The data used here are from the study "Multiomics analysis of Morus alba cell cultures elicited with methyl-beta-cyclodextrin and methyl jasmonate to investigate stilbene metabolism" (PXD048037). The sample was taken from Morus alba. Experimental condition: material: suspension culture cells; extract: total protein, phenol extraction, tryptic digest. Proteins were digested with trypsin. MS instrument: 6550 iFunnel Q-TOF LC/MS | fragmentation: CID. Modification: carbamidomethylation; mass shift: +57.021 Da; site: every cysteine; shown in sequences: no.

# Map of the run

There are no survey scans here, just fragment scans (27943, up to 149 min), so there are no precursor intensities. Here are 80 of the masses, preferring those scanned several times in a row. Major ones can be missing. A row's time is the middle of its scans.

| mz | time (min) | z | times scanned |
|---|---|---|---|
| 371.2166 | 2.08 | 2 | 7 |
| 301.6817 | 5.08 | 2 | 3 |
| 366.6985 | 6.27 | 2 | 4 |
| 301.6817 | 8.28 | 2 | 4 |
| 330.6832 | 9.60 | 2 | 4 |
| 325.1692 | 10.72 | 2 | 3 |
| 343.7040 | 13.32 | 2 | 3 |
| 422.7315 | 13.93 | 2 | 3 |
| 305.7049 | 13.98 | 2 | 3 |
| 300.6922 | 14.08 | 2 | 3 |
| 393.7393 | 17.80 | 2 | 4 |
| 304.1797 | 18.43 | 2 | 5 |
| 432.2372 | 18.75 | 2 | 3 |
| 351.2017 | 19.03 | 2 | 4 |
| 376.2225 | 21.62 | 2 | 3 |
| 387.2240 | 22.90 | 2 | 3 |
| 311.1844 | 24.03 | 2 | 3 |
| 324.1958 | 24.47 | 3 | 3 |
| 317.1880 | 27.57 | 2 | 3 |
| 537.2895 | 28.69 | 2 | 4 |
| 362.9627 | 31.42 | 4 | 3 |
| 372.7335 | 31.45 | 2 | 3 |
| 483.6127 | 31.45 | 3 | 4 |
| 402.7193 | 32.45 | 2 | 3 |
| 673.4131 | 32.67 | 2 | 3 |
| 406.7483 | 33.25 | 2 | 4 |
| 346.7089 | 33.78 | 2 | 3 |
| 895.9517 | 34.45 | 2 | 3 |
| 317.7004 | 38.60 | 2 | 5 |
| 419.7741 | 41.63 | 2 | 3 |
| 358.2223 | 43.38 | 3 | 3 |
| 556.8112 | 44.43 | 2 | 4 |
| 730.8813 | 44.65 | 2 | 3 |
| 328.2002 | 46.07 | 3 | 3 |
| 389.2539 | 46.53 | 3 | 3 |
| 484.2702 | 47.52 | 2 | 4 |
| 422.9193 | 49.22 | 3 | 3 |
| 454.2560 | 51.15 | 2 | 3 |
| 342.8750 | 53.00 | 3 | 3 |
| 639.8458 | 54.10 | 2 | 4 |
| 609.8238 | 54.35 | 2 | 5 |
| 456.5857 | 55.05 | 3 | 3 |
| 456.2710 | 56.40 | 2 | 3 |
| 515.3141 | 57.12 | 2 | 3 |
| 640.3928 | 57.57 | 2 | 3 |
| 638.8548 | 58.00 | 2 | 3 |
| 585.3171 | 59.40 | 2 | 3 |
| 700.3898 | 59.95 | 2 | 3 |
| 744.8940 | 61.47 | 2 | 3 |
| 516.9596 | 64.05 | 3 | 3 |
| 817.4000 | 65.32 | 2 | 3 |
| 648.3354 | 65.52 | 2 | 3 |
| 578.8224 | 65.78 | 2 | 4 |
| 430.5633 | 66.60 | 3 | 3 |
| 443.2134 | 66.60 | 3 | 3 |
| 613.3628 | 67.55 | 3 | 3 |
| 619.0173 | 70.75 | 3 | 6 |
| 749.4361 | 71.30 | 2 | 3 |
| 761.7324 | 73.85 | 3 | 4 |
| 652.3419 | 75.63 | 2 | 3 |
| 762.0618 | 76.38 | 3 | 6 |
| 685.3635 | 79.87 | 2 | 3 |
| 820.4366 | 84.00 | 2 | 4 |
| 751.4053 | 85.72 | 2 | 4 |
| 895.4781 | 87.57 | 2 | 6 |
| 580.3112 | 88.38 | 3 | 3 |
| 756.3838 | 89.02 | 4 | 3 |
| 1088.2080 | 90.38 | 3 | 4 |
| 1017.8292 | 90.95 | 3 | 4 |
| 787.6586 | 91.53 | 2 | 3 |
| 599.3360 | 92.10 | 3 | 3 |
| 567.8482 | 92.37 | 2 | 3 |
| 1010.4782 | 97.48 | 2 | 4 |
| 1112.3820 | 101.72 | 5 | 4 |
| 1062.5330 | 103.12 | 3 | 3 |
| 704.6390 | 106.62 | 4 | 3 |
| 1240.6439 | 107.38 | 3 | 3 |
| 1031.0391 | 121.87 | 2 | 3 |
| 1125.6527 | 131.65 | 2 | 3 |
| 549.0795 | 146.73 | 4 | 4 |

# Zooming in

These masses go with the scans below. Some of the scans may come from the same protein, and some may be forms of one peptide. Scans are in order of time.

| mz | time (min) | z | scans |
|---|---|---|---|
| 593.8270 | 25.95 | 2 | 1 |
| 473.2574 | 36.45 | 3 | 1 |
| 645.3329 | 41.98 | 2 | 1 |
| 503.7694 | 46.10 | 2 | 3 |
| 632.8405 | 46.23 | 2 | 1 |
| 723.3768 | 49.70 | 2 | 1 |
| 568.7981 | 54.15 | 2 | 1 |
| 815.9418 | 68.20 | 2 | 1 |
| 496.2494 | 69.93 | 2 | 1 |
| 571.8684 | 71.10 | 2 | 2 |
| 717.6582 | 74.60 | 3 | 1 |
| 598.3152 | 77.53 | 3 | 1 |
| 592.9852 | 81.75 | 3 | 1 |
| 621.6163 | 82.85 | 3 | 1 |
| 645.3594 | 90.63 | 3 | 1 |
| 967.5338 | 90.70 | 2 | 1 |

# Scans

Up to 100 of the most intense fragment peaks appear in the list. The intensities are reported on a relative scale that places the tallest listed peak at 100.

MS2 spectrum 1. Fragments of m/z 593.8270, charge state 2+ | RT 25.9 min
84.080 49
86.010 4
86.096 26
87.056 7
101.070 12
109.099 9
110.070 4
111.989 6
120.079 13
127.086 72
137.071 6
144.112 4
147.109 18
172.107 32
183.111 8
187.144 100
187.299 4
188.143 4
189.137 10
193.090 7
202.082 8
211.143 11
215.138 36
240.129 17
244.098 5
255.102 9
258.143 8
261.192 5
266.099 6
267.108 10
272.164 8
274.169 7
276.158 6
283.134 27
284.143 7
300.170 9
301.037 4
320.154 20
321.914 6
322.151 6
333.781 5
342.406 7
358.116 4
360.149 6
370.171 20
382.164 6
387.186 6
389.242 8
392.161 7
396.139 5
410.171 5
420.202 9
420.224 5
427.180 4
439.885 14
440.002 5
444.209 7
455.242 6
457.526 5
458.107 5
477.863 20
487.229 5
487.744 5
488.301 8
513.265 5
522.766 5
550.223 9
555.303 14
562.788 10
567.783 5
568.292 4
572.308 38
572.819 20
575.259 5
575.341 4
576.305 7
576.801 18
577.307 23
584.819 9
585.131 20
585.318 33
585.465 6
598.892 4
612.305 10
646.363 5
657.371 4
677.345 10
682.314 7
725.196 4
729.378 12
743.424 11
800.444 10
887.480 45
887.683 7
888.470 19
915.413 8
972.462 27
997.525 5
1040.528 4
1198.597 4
Call: K[+43.0058]QSGPASVEIK
Posterior probability: 0.75
Other contenders: [+43.0058]-KQSGPASVEIK (prob. 0.15)
Assignments under the best match: 84.080 immonium K-NH3, 887.480 y9, 585.318 parent-NH3++, 283.134 b2-NH3, 86.096 immonium L/I, 370.171 b3-NH3, 147.109 y1, 101.070 immonium Q, 743.424 y7, 800.444 y8, 612.305 b6, 300.170 b2, 584.819 parent-H2O++, 389.242 y3, 488.301 y4, 682.314 b7-NH3, 444.209 b4, 646.363 y6, 997.525 y10-H2O, 144.112 a1, 1040.528 b10, 575.341 y5

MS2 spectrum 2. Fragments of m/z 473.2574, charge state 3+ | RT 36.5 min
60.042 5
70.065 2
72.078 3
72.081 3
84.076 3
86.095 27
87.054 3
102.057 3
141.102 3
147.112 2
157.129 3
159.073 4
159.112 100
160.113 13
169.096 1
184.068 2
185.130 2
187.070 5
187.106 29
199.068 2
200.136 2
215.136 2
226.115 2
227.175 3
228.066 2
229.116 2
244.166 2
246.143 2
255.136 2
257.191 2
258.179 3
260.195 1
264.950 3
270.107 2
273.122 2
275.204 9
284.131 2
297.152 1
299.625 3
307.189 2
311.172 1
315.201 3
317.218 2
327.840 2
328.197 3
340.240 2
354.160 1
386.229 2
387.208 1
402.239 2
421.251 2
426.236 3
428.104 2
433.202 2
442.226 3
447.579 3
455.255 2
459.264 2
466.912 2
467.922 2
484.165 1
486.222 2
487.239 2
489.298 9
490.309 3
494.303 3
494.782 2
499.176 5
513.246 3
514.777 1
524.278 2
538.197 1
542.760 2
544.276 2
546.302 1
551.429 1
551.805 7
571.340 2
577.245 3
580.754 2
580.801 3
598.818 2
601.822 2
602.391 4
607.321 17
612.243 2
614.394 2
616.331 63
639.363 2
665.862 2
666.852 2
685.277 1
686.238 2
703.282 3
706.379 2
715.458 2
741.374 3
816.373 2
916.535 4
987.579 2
Call: SVEDASNLIVDKK
Posterior probability: 0.99
Assignments: 159.112 a2, 616.331 y11++, 187.106 b2, 86.095 immonium L/I, 607.321 y11-H2O++, 160.113 a2 isotope, 489.298 y4, 275.204 y2, 551.805 y10++, 187.070 DA internal, 602.391 y5, 159.073 AS internal, 916.535 y8, 494.303 y9++, 87.054 immonium N, 258.179 y2-NH3, 227.175 LI internal, 703.282 b7, 72.081 immonium V, 816.373 b8, 229.116 VE internal, 665.862 y12++, 987.579 y9, 715.458 y6, 147.112 y1, 169.096 b2-H2O, 685.277 b7-H2O

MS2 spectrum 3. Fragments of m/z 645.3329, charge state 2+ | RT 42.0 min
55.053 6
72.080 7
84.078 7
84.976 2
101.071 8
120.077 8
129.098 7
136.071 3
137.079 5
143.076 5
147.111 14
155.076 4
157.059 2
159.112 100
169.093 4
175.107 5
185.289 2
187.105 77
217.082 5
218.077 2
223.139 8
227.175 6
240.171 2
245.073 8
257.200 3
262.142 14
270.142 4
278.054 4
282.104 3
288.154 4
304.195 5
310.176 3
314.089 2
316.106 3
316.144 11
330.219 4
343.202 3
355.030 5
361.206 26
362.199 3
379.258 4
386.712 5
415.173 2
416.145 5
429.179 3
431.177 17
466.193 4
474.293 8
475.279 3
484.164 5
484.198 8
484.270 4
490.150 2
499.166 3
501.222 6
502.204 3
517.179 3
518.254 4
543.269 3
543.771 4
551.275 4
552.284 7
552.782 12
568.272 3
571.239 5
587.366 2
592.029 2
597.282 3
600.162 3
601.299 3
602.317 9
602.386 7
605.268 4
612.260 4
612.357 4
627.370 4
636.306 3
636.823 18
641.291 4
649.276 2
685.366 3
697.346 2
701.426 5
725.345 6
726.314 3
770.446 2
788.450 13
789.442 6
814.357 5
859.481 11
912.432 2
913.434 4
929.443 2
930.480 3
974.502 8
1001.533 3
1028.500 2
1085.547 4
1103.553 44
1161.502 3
Relative to scan 2, the neutral mass is about 128.10 Da lighter. The peaks in common include scan 2's b2 and y1. Moved by the same mass: scan 2's y4 to 361.206 (y3 here), y5 to 474.293 (y4 here), y6 to 587.366 (y5 here), y8 to 788.450 (y7 here), y9 to 859.481 (y8 here).
Call: SVEDASNLIVDK
Posterior probability: 0.99
Assignments: 159.112 a2, 187.105 b2, 1103.553 y10, 361.206 y3, 636.823 parent-NH3++, 431.177 b4, 262.142 y2, 147.111 y1, 788.450 y7, 859.481 y8, 316.144 b3, 484.198 b5-H2O, 474.293 y4, 974.502 y9, 245.073 ED internal, 72.080 immonium V, 552.284 y10++, 227.175 LI internal, 701.426 y6, 217.082 ED-CO internal, 571.239 b6-H2O, 288.154 a3, 543.771 y10-NH3++, 1085.547 y10-H2O, 343.202 y3-H2O, 543.269 y10-H2O++, 770.446 y7-H2O, 587.366 y5, 929.443 b9, 912.432 b9-NH3

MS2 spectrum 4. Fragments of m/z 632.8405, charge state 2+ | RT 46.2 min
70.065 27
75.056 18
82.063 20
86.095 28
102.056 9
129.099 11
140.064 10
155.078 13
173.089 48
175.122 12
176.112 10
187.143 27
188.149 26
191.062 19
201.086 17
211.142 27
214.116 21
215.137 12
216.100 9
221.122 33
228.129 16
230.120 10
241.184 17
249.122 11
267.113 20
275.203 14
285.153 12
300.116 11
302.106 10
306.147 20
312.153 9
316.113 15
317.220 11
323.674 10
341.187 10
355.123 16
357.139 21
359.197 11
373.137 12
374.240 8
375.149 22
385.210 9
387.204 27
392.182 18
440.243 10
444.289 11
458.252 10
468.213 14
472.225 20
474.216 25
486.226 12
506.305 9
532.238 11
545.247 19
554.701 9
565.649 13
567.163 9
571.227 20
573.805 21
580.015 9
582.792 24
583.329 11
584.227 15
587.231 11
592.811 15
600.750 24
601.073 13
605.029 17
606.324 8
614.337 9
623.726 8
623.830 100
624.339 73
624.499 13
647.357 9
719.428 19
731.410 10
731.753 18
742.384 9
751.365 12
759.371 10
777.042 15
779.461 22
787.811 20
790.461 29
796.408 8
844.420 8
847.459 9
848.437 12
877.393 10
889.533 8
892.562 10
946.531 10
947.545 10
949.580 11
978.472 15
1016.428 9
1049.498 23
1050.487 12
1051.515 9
Call: EADGIVEYLKK
Posterior probability: 0.95
Assignments: 623.830 parent-H2O++, 624.339 parent-NH3++, 86.095 immonium L/I, 779.461 y6, 392.182 VEY internal, 201.086 b2, 355.123 b4-H2O, 316.113 b3, 468.213 b5-H2O, 275.203 y2, 373.137 b4, 486.226 b5, 949.580 y8, 877.393 b8, 892.562 y7, 102.056 a1, 385.210 DGIV internal

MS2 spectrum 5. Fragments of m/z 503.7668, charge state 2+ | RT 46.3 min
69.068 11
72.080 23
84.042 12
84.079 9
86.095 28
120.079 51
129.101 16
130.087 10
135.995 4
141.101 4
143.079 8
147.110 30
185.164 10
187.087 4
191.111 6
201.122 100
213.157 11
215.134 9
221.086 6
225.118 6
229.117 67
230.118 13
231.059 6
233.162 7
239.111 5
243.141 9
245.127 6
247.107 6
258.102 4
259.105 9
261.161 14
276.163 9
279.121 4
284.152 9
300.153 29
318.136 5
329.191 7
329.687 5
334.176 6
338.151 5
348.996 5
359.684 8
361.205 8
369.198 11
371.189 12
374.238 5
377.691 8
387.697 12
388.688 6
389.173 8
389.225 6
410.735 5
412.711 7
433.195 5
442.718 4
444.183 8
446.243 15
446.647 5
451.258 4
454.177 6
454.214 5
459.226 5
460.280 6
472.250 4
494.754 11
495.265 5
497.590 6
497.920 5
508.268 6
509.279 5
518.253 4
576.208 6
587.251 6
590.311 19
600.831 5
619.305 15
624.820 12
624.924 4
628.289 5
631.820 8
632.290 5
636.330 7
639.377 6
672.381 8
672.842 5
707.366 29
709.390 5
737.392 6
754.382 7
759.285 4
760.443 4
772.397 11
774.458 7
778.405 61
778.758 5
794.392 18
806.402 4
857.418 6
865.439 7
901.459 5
Call: DLAAQFDVK
Posterior probability: 0.99
Assignments: 201.122 a2, 229.117 b2, 778.405 y7, 120.079 immonium F, 147.110 y1, 707.366 y6, 300.153 b3, 86.095 immonium L/I, 72.080 immonium V, 129.101 y1-H2O, 446.243 y8++, 619.305 y5-NH3, 371.189 b4, 494.754 parent-H2O++, 130.087 y1-NH3, 84.079 immonium K-NH3, 361.205 y3, 143.079 AA internal, 636.330 y5, 508.268 y4

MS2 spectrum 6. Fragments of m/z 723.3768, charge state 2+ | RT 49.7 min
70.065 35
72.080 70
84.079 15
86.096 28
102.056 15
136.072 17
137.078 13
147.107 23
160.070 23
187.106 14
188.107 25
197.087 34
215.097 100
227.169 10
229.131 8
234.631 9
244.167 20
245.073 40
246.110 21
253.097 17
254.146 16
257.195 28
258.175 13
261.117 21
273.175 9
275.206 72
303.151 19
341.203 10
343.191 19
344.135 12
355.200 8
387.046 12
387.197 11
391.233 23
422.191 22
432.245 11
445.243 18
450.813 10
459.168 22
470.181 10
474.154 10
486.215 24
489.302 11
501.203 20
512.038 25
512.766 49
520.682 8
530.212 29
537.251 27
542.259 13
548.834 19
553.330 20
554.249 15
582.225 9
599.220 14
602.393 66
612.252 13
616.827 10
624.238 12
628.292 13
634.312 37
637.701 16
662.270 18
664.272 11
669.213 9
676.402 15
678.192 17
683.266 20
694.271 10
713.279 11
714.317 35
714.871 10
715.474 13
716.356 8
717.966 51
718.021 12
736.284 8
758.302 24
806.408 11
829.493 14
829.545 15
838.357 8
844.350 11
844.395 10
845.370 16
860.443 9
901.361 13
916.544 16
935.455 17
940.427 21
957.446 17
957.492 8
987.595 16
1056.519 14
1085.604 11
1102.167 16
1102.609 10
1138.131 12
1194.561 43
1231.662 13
Relative to scan 2, the neutral mass is about 27.99 Da heavier. Recurring here: that scan's y2, y4, y5, y6, y8 and y9.
Call: [+27.9949]-SVEDASNLIVDKK
Posterior probability: 0.70
Other contenders: S[+27.9949]VEDASNLIVDKK (prob. 0.15)
Assignments under the best match: 275.206 y2, 72.080 immonium V, 602.393 y5, 530.212 b5, 86.096 immonium L/I, 257.195 y2-H2O, 459.168 b4, 940.427 b9-NH3, 957.446 b9, 916.544 y8, 987.595 y9, 102.056 immonium E, 84.079 immonium K-NH3, 1056.519 b10, 187.106 a2, 599.220 b6-H2O, 715.474 y6, 1231.662 y11, 489.302 y4, 1085.604 y10-NH3, 713.279 b7-H2O, 714.871 parent-NH3++, 1102.609 y10

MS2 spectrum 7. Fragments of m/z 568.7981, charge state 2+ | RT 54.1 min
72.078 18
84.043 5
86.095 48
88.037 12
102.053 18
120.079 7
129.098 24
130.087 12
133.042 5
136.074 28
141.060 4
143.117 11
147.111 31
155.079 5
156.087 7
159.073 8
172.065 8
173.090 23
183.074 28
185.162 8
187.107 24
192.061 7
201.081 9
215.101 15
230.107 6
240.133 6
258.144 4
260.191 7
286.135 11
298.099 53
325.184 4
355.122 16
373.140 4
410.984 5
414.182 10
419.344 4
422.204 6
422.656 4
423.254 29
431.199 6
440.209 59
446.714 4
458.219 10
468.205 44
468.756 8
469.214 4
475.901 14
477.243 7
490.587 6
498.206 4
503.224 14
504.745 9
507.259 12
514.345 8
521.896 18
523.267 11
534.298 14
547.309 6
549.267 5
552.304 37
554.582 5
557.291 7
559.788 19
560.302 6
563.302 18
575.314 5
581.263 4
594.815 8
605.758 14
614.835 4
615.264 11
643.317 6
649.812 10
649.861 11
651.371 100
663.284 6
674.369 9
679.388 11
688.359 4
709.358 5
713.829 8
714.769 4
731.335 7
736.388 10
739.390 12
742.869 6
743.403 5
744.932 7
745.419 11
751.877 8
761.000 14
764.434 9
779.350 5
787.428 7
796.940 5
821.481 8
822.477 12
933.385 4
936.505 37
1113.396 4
Compared with scan 4, the neutral mass is about 128.08 Da lighter. Recurring here: scan 4's b4. Shifted by that mass: scan 4's y6 to 651.371 (y5 here), y8 to 821.481 (y7 here).
Call: EADGIVEYLK
Posterior probability: 0.99
Assignments: 651.371 y5, 298.099 b3-H2O, 86.095 immonium L/I, 468.205 b5-H2O, 552.304 y4, 936.505 y8, 147.111 y1, 423.254 y3, 136.074 immonium Y, 183.074 b2-H2O, 173.090 a2, 559.788 parent-H2O++, 102.053 a1, 72.078 immonium V, 355.122 b4-H2O, 534.298 y4-H2O, 130.087 y1-NH3, 821.481 y7, 468.756 y8++, 373.140 b4

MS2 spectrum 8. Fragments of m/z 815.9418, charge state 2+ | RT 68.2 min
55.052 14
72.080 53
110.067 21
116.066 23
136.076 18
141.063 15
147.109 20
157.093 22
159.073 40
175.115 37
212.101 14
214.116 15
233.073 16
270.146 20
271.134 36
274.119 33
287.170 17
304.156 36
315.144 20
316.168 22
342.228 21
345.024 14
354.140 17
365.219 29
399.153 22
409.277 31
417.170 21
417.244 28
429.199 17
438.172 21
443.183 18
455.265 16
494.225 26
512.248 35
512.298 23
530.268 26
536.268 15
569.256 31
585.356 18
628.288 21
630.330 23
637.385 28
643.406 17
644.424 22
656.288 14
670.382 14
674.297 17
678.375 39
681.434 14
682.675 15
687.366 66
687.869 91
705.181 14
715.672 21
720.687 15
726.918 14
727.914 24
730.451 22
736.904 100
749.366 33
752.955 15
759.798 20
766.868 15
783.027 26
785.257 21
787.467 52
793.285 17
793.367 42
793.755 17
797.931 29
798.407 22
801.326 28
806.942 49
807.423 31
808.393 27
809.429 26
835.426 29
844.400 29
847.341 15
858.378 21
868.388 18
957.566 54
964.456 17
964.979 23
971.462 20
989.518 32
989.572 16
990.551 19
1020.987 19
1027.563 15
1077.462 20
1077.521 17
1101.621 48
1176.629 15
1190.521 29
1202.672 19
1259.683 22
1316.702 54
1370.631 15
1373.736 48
Call: SAVGGGTGSGLGSLLLER
Posterior probability: 0.99
Assignments: 736.904 y16++, 687.869 y15++ isotope, 687.366 y15++, 957.566 y9, 1316.702 y14, 72.080 immonium V, 787.467 y7, 806.942 parent-H2O++, 1373.736 y15, 1101.621 y11, 159.073 b2, 678.375 y15-H2O++, 175.115 y1, 304.156 y2, 512.248 b7-H2O, 807.423 parent-NH3++, 569.256 b8-H2O, 844.400 b11, 417.244 y3, 727.914 y16-H2O++, 1259.683 y13, 730.451 y6, 1202.672 y12, 674.297 b9, 643.406 y5, 429.199 b6, 141.063 b2-H2O, 214.116 VGG internal, 1027.563 y10-NH3, 656.288 b9-H2O

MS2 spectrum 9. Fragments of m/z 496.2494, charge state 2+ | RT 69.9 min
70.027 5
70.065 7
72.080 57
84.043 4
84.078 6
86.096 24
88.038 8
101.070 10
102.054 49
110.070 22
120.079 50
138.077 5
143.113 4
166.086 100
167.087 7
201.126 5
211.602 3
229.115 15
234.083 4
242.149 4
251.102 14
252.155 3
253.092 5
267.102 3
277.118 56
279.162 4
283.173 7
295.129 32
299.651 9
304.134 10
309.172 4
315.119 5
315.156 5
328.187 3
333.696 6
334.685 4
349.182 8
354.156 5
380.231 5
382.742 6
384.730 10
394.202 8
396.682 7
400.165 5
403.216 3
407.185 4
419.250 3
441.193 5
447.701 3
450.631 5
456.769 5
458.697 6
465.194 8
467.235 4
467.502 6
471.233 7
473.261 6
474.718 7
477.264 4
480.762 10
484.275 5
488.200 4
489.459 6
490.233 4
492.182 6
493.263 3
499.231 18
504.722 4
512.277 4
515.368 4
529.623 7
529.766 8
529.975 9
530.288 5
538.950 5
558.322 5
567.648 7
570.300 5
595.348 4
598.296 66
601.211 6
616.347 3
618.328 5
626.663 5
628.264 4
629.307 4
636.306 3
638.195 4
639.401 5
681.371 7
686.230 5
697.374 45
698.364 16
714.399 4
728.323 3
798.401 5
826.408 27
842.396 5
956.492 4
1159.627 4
Call: HDFVVVEF
Posterior probability: 0.98
Assignments: 166.086 y1, 598.296 b5, 72.080 immonium V, 277.118 y2-H2O, 120.079 immonium F, 102.054 immonium E, 697.374 b6, 295.129 y2, 826.408 b7, 110.070 immonium H, 499.231 b4, 299.651 b5++, 88.038 immonium D, 349.182 b6++, 394.202 y3, 471.233 a4, 167.087 y1 isotope, 400.165 b3, 253.092 b2, 570.300 a5, 84.043 immonium E-H2O, 328.187 VVE internal, 493.263 y4

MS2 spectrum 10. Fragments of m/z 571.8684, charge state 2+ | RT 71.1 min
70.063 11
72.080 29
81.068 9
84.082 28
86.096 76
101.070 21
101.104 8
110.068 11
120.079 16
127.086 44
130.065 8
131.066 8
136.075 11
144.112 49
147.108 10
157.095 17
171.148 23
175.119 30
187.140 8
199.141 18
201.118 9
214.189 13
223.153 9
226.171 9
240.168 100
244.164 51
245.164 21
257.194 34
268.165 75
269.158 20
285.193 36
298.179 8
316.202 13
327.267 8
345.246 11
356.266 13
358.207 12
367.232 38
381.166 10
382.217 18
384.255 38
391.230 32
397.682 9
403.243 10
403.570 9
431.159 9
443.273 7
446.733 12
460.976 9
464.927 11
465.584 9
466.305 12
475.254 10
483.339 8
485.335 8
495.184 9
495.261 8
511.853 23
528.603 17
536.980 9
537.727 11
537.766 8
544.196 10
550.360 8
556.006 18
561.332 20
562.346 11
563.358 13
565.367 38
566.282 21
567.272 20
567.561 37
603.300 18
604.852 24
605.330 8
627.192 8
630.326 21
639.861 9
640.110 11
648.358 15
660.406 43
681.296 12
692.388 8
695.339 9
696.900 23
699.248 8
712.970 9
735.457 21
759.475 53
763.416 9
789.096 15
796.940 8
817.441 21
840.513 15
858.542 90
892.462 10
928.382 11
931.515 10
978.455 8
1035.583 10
Call: K[+43.0058]IVVVGIFPK
Posterior probability: 0.90
Assignments: 858.542 y8, 86.096 immonium L/I, 268.165 b2-NH3, 759.475 y7, 244.164 y2, 144.112 a1, 660.406 y6, 565.367 b5-NH3, 384.255 b3, 367.232 b3-NH3, 285.193 b2, 257.194 a2, 391.230 y3, 72.080 immonium V, 561.332 y5, 120.079 immonium F, 563.358 parent-NH3++, 356.266 a3, 466.305 b4-NH3, 70.063 immonium P

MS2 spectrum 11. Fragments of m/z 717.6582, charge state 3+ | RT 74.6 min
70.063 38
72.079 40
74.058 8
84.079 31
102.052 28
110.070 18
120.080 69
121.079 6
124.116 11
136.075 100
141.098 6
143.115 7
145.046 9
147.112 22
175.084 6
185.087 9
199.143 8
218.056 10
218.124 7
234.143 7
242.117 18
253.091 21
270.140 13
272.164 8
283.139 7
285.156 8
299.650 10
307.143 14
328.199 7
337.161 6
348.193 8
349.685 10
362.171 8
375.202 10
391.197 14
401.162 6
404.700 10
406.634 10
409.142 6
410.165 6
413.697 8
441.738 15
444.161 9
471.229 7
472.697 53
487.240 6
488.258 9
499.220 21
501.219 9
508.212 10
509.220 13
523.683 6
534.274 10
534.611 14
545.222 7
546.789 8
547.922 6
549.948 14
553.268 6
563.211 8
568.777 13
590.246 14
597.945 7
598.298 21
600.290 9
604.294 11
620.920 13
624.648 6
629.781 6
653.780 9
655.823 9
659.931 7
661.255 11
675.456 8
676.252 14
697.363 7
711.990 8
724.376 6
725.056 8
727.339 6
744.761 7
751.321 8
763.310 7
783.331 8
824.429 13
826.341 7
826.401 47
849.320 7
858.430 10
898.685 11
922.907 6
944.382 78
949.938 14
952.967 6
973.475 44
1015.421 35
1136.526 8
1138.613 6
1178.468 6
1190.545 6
Against scan 9, this peptide measures about 1159.47 Da heavier. The peaks in common include that scan's b2, b5, b5++, b6 and b7.
Call: HDFVVVEFYAPWCGHCK
Posterior probability: 0.99
Assignments: 136.075 immonium Y, 944.382 y7, 120.080 immonium F, 472.697 y7++, 826.401 b7, 973.475 b8, 72.079 immonium V, 70.063 immonium P, 1015.421 y8, 84.079 immonium K-NH3, 147.112 y1, 253.091 b2, 598.298 b5, 110.070 immonium H, 949.938 y15++, 307.143 y2, 568.777 b9++, 661.255 y5, 604.294 b10++, 508.212 y8++, 404.700 b7-H2O++, 299.650 b5++, 501.219 y4, 711.990 parent-NH3+++, 362.171 DFV internal, 199.143 VV internal, 1136.526 b9, 697.363 b6, 922.907 b15++, 487.240 b8++, 1178.468 y9

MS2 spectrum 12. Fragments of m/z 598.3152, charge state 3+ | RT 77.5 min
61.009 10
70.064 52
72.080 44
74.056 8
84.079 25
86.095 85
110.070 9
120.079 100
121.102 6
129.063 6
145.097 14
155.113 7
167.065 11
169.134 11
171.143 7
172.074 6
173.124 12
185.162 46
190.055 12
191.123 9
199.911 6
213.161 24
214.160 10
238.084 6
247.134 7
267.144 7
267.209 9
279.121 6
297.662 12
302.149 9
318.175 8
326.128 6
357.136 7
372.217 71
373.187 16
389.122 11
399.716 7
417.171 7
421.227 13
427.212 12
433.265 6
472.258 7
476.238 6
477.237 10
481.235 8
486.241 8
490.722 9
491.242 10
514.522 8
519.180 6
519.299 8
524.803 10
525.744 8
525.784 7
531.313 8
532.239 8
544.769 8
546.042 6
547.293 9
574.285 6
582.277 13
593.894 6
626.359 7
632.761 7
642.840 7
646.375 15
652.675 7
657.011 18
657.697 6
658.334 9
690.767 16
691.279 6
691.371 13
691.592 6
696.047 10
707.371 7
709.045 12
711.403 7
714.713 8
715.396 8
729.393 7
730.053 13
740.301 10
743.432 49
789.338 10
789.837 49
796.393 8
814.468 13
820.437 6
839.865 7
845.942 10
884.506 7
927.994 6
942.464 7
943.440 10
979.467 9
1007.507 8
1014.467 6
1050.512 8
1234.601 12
Call: IHFM[+15.9949]LSSFAPVISAEK
Posterior probability: 0.70
Assignments: 120.079 immonium F, 86.095 immonium L/I, 372.217 y7++, 70.064 immonium P, 743.432 y7, 72.080 immonium V, 84.079 immonium K-NH3, 373.187 b6++, 646.375 y6, 814.468 y8, 110.070 immonium H, 658.334 b5, 979.467 b8, 1050.512 b9, 481.235 b8-H2O++, 472.258 y9-H2O++, 574.285 b10++

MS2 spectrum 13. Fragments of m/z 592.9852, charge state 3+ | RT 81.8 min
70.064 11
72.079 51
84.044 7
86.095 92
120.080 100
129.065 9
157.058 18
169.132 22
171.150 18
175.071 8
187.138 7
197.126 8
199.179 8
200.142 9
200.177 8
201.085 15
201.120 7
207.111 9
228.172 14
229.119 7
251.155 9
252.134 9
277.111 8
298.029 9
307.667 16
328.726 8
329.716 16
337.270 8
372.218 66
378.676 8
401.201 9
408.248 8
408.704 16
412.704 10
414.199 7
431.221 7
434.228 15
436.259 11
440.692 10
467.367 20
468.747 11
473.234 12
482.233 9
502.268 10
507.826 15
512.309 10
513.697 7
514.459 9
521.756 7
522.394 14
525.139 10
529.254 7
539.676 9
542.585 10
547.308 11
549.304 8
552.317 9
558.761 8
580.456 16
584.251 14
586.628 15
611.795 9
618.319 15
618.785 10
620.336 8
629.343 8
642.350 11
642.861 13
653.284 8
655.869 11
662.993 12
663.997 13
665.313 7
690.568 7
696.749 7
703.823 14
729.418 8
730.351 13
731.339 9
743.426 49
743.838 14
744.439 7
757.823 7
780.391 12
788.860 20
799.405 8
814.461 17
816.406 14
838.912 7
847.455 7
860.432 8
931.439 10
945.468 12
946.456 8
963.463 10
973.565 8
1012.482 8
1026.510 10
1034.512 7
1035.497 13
Call: IHFMLSSFAPVISAEK
Posterior probability: 0.99
Assignments: 120.080 immonium F, 86.095 immonium L/I, 372.218 y7++, 72.079 immonium V, 743.426 y7, 814.461 y8, 408.704 b7++, 434.228 y4, 816.406 b7, 473.234 b8-H2O++, 945.468 b8-H2O, 642.350 b5, 547.308 y5, 70.064 immonium P, 963.463 b8, 251.155 b2, 401.201 ISAE internal, 482.233 b8++, 629.343 y6-NH3, 84.044 immonium E-H2O, 1034.512 b9, 529.254 b4

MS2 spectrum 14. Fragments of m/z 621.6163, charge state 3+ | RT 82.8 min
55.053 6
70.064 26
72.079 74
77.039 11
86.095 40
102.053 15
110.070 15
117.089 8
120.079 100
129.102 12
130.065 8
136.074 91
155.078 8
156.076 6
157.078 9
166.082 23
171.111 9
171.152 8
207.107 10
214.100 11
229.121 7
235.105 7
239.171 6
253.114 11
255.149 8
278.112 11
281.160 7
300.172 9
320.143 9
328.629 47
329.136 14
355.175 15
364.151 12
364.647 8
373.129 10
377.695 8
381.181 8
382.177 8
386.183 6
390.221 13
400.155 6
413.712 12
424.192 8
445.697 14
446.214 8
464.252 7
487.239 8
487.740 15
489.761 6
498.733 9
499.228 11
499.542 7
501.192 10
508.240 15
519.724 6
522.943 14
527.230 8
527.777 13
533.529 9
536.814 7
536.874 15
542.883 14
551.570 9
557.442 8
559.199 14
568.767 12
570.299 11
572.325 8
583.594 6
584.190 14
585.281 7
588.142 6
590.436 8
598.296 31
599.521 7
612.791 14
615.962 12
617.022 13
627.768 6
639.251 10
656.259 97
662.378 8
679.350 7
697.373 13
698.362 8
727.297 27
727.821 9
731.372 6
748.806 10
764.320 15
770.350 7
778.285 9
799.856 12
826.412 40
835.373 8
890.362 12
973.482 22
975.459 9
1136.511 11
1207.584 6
Compared with scan 11, the neutral mass is about 288.13 Da lighter. Shared peaks include scan 11's b5, b6, b7, b8, b8++ and b9++. Shifted by that mass, divided by the ion's charge: scan 11's y5 to 373.129 (y3 here), y7 to 656.259 (y5 here), y7++ to 328.629 (y5++ here), y8 to 727.297 (y6 here), y8++ to 364.151 (y6++ here).
Call: HDFVVVEFYAPWCGH
Posterior probability: 0.99
Assignments: 120.079 immonium F, 656.259 y5, 136.074 immonium Y, 72.079 immonium V, 328.629 y5++, 826.412 b7, 598.296 b5, 727.297 y6, 70.064 immonium P, 973.482 b8, 355.175 APW internal, 110.070 immonium H, 559.199 y4, 697.373 b6, 364.151 y6++, 890.362 y7, 413.712 b7++, 568.767 b9++, 570.299 a5, 499.228 b4, 373.129 y3, 501.192 PWCG internal, 487.239 b8++, 382.177 FYA internal, 679.350 b6-H2O, 235.105 YA internal, 156.076 y1, 400.155 b3, 1207.584 b10

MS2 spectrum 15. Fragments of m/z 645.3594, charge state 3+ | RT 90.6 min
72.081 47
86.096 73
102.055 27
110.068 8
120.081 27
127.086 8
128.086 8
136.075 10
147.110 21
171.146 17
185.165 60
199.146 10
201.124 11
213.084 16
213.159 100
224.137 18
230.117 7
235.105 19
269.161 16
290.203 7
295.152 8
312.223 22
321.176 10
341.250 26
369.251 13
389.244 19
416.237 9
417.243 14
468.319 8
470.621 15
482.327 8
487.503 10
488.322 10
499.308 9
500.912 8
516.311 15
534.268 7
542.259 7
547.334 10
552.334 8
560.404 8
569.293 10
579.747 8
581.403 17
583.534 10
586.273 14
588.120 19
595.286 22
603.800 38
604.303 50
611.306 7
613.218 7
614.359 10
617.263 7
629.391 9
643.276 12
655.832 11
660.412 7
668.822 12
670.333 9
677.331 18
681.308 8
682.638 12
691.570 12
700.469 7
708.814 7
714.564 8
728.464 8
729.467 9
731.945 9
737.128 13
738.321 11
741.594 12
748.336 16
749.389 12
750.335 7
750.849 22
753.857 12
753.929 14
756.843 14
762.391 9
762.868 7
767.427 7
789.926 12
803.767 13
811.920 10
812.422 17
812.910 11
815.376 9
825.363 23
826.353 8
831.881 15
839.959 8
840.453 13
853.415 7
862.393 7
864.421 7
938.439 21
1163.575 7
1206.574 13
Call: IVVVGIFPK[+43.0058]LSGEEFEK
Posterior probability: 0.85
Assignments: 213.159 b2, 86.096 immonium L/I, 185.165 a2, 604.303 y10++ isotope, 72.081 immonium V, 603.800 y10++, 120.081 immonium F, 102.055 immonium E, 825.363 y7, 312.223 b3, 595.286 y10-NH3++, 938.439 y8, 147.110 y1, 677.331 y11++, 812.422 y14++ isotope, 581.403 b6, 1206.574 y10, 369.251 VVGI internal, 668.822 y11-NH3++, 738.321 y6, 811.920 y14++, 762.391 y13++, 681.308 y5, 728.464 b7, 468.319 b5, 700.469 a7

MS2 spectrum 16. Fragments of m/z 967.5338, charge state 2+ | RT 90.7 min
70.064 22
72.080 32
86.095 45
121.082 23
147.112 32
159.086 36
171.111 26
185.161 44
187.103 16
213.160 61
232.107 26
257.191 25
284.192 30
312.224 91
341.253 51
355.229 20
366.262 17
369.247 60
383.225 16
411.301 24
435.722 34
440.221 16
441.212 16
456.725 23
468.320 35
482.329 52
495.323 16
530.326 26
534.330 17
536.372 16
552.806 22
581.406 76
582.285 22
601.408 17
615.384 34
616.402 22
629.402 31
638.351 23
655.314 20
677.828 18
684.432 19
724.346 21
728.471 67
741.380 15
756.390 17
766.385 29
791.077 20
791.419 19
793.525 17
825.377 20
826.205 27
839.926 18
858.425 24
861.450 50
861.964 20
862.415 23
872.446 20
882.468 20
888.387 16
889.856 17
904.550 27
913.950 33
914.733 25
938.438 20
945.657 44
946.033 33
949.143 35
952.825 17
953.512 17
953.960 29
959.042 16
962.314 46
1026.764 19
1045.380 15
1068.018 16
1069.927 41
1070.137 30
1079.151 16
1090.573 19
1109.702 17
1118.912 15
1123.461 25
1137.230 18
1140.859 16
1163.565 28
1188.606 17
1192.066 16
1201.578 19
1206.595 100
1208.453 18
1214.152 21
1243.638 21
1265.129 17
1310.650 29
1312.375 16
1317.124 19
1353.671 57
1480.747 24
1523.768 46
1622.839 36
Same neutral mass as scan 15, in a different charge state and at about the same time. Shared peaks include that scan's b3, b5, b6, b7, y1, y7, y8 and y10.
Call: IVVVGIFPK[+43.0058]LSGEEFEK
Posterior probability: 0.75
Other contenders: IVVVGIFPKLSGEEFEK[+43.0058] (prob. 0.05)
Assignments under the best match: 1206.595 y10, 312.224 b3, 581.406 b6, 728.471 b7, 213.160 b2, 369.247 VVGI internal, 1353.671 y11, 861.450 y15++, 1523.768 y13, 86.095 immonium L/I, 1622.839 y14, 468.320 b5, 147.112 y1, 72.080 immonium V, 411.301 b4, 70.064 immonium P, 825.377 y7, 938.438 y8, 1188.606 y10-H2O, 1109.702 b10

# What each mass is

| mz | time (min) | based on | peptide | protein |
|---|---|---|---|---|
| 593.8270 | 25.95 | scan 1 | K[+43.0058]QSGPASVEIK (site uncertain) | Protein disulfide-isomerase (W9R743) |
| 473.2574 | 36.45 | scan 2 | SVEDASNLIVDKK | Protein disulfide-isomerase (W9R743) |
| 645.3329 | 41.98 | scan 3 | SVEDASNLIVDK | Protein disulfide-isomerase (W9R743) |
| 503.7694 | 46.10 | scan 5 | DLAAQFDVK | Protein disulfide-isomerase (W9R743) |
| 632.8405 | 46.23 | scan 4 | EADGIVEYLKK | Protein disulfide-isomerase (W9R743) |
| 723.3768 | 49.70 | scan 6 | [+27.9949]-SVEDASNLIVDKK (site uncertain) | Protein disulfide-isomerase (W9R743) |
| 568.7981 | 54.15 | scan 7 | EADGIVEYLK | Protein disulfide-isomerase (W9R743) |
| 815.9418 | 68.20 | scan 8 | SAVGGGTGSGLGSLLLER | a variant or close relative of Tubulin alpha chain (W9RQM0) |
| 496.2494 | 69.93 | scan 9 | HDFVVVEF | Protein disulfide-isomerase (W9R743) |
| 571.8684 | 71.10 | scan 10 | K[+43.0058]IVVVGIFPK | Protein disulfide-isomerase (W9R743) |
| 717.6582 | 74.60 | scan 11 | HDFVVVEFYAPWCGHCK | Protein disulfide-isomerase (W9R743) |
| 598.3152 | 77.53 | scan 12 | IHFM[+15.9949]LSSFAPVISAEK (uncertain) | a variant or close relative of Tubulin alpha chain (W9RQM0), if the peptide is right |
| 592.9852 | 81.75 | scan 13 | IHFMLSSFAPVISAEK | a variant or close relative of Tubulin alpha chain (W9RQM0) |
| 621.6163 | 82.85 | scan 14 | HDFVVVEFYAPWCGH | Protein disulfide-isomerase (W9R743) |
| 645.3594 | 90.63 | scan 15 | IVVVGIFPK[+43.0058]LSGEEFEK | Protein disulfide-isomerase (W9R743) |
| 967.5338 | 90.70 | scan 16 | IVVVGIFPK[+43.0058]LSGEEFEK (uncertain) | Protein disulfide-isomerase (W9R743), if the peptide is right |

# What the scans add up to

- Scans 1, 2, 3, 4, 5, 6, 7, 9, 10, 11, 14 and 15: 11 peptides of Protein disulfide-isomerase (L484_013361, W9R743, Morus notabilis). These scans cover residues 46-62, 96-104 and 127-177 of its 502 residues. Scan 16 may belong here too.
- Scans 8 and 13: 2 peptides of Tubulin alpha chain (L484_007755, W9RQM0, Morus notabilis) or of its close relatives. Scan 12 may belong here too.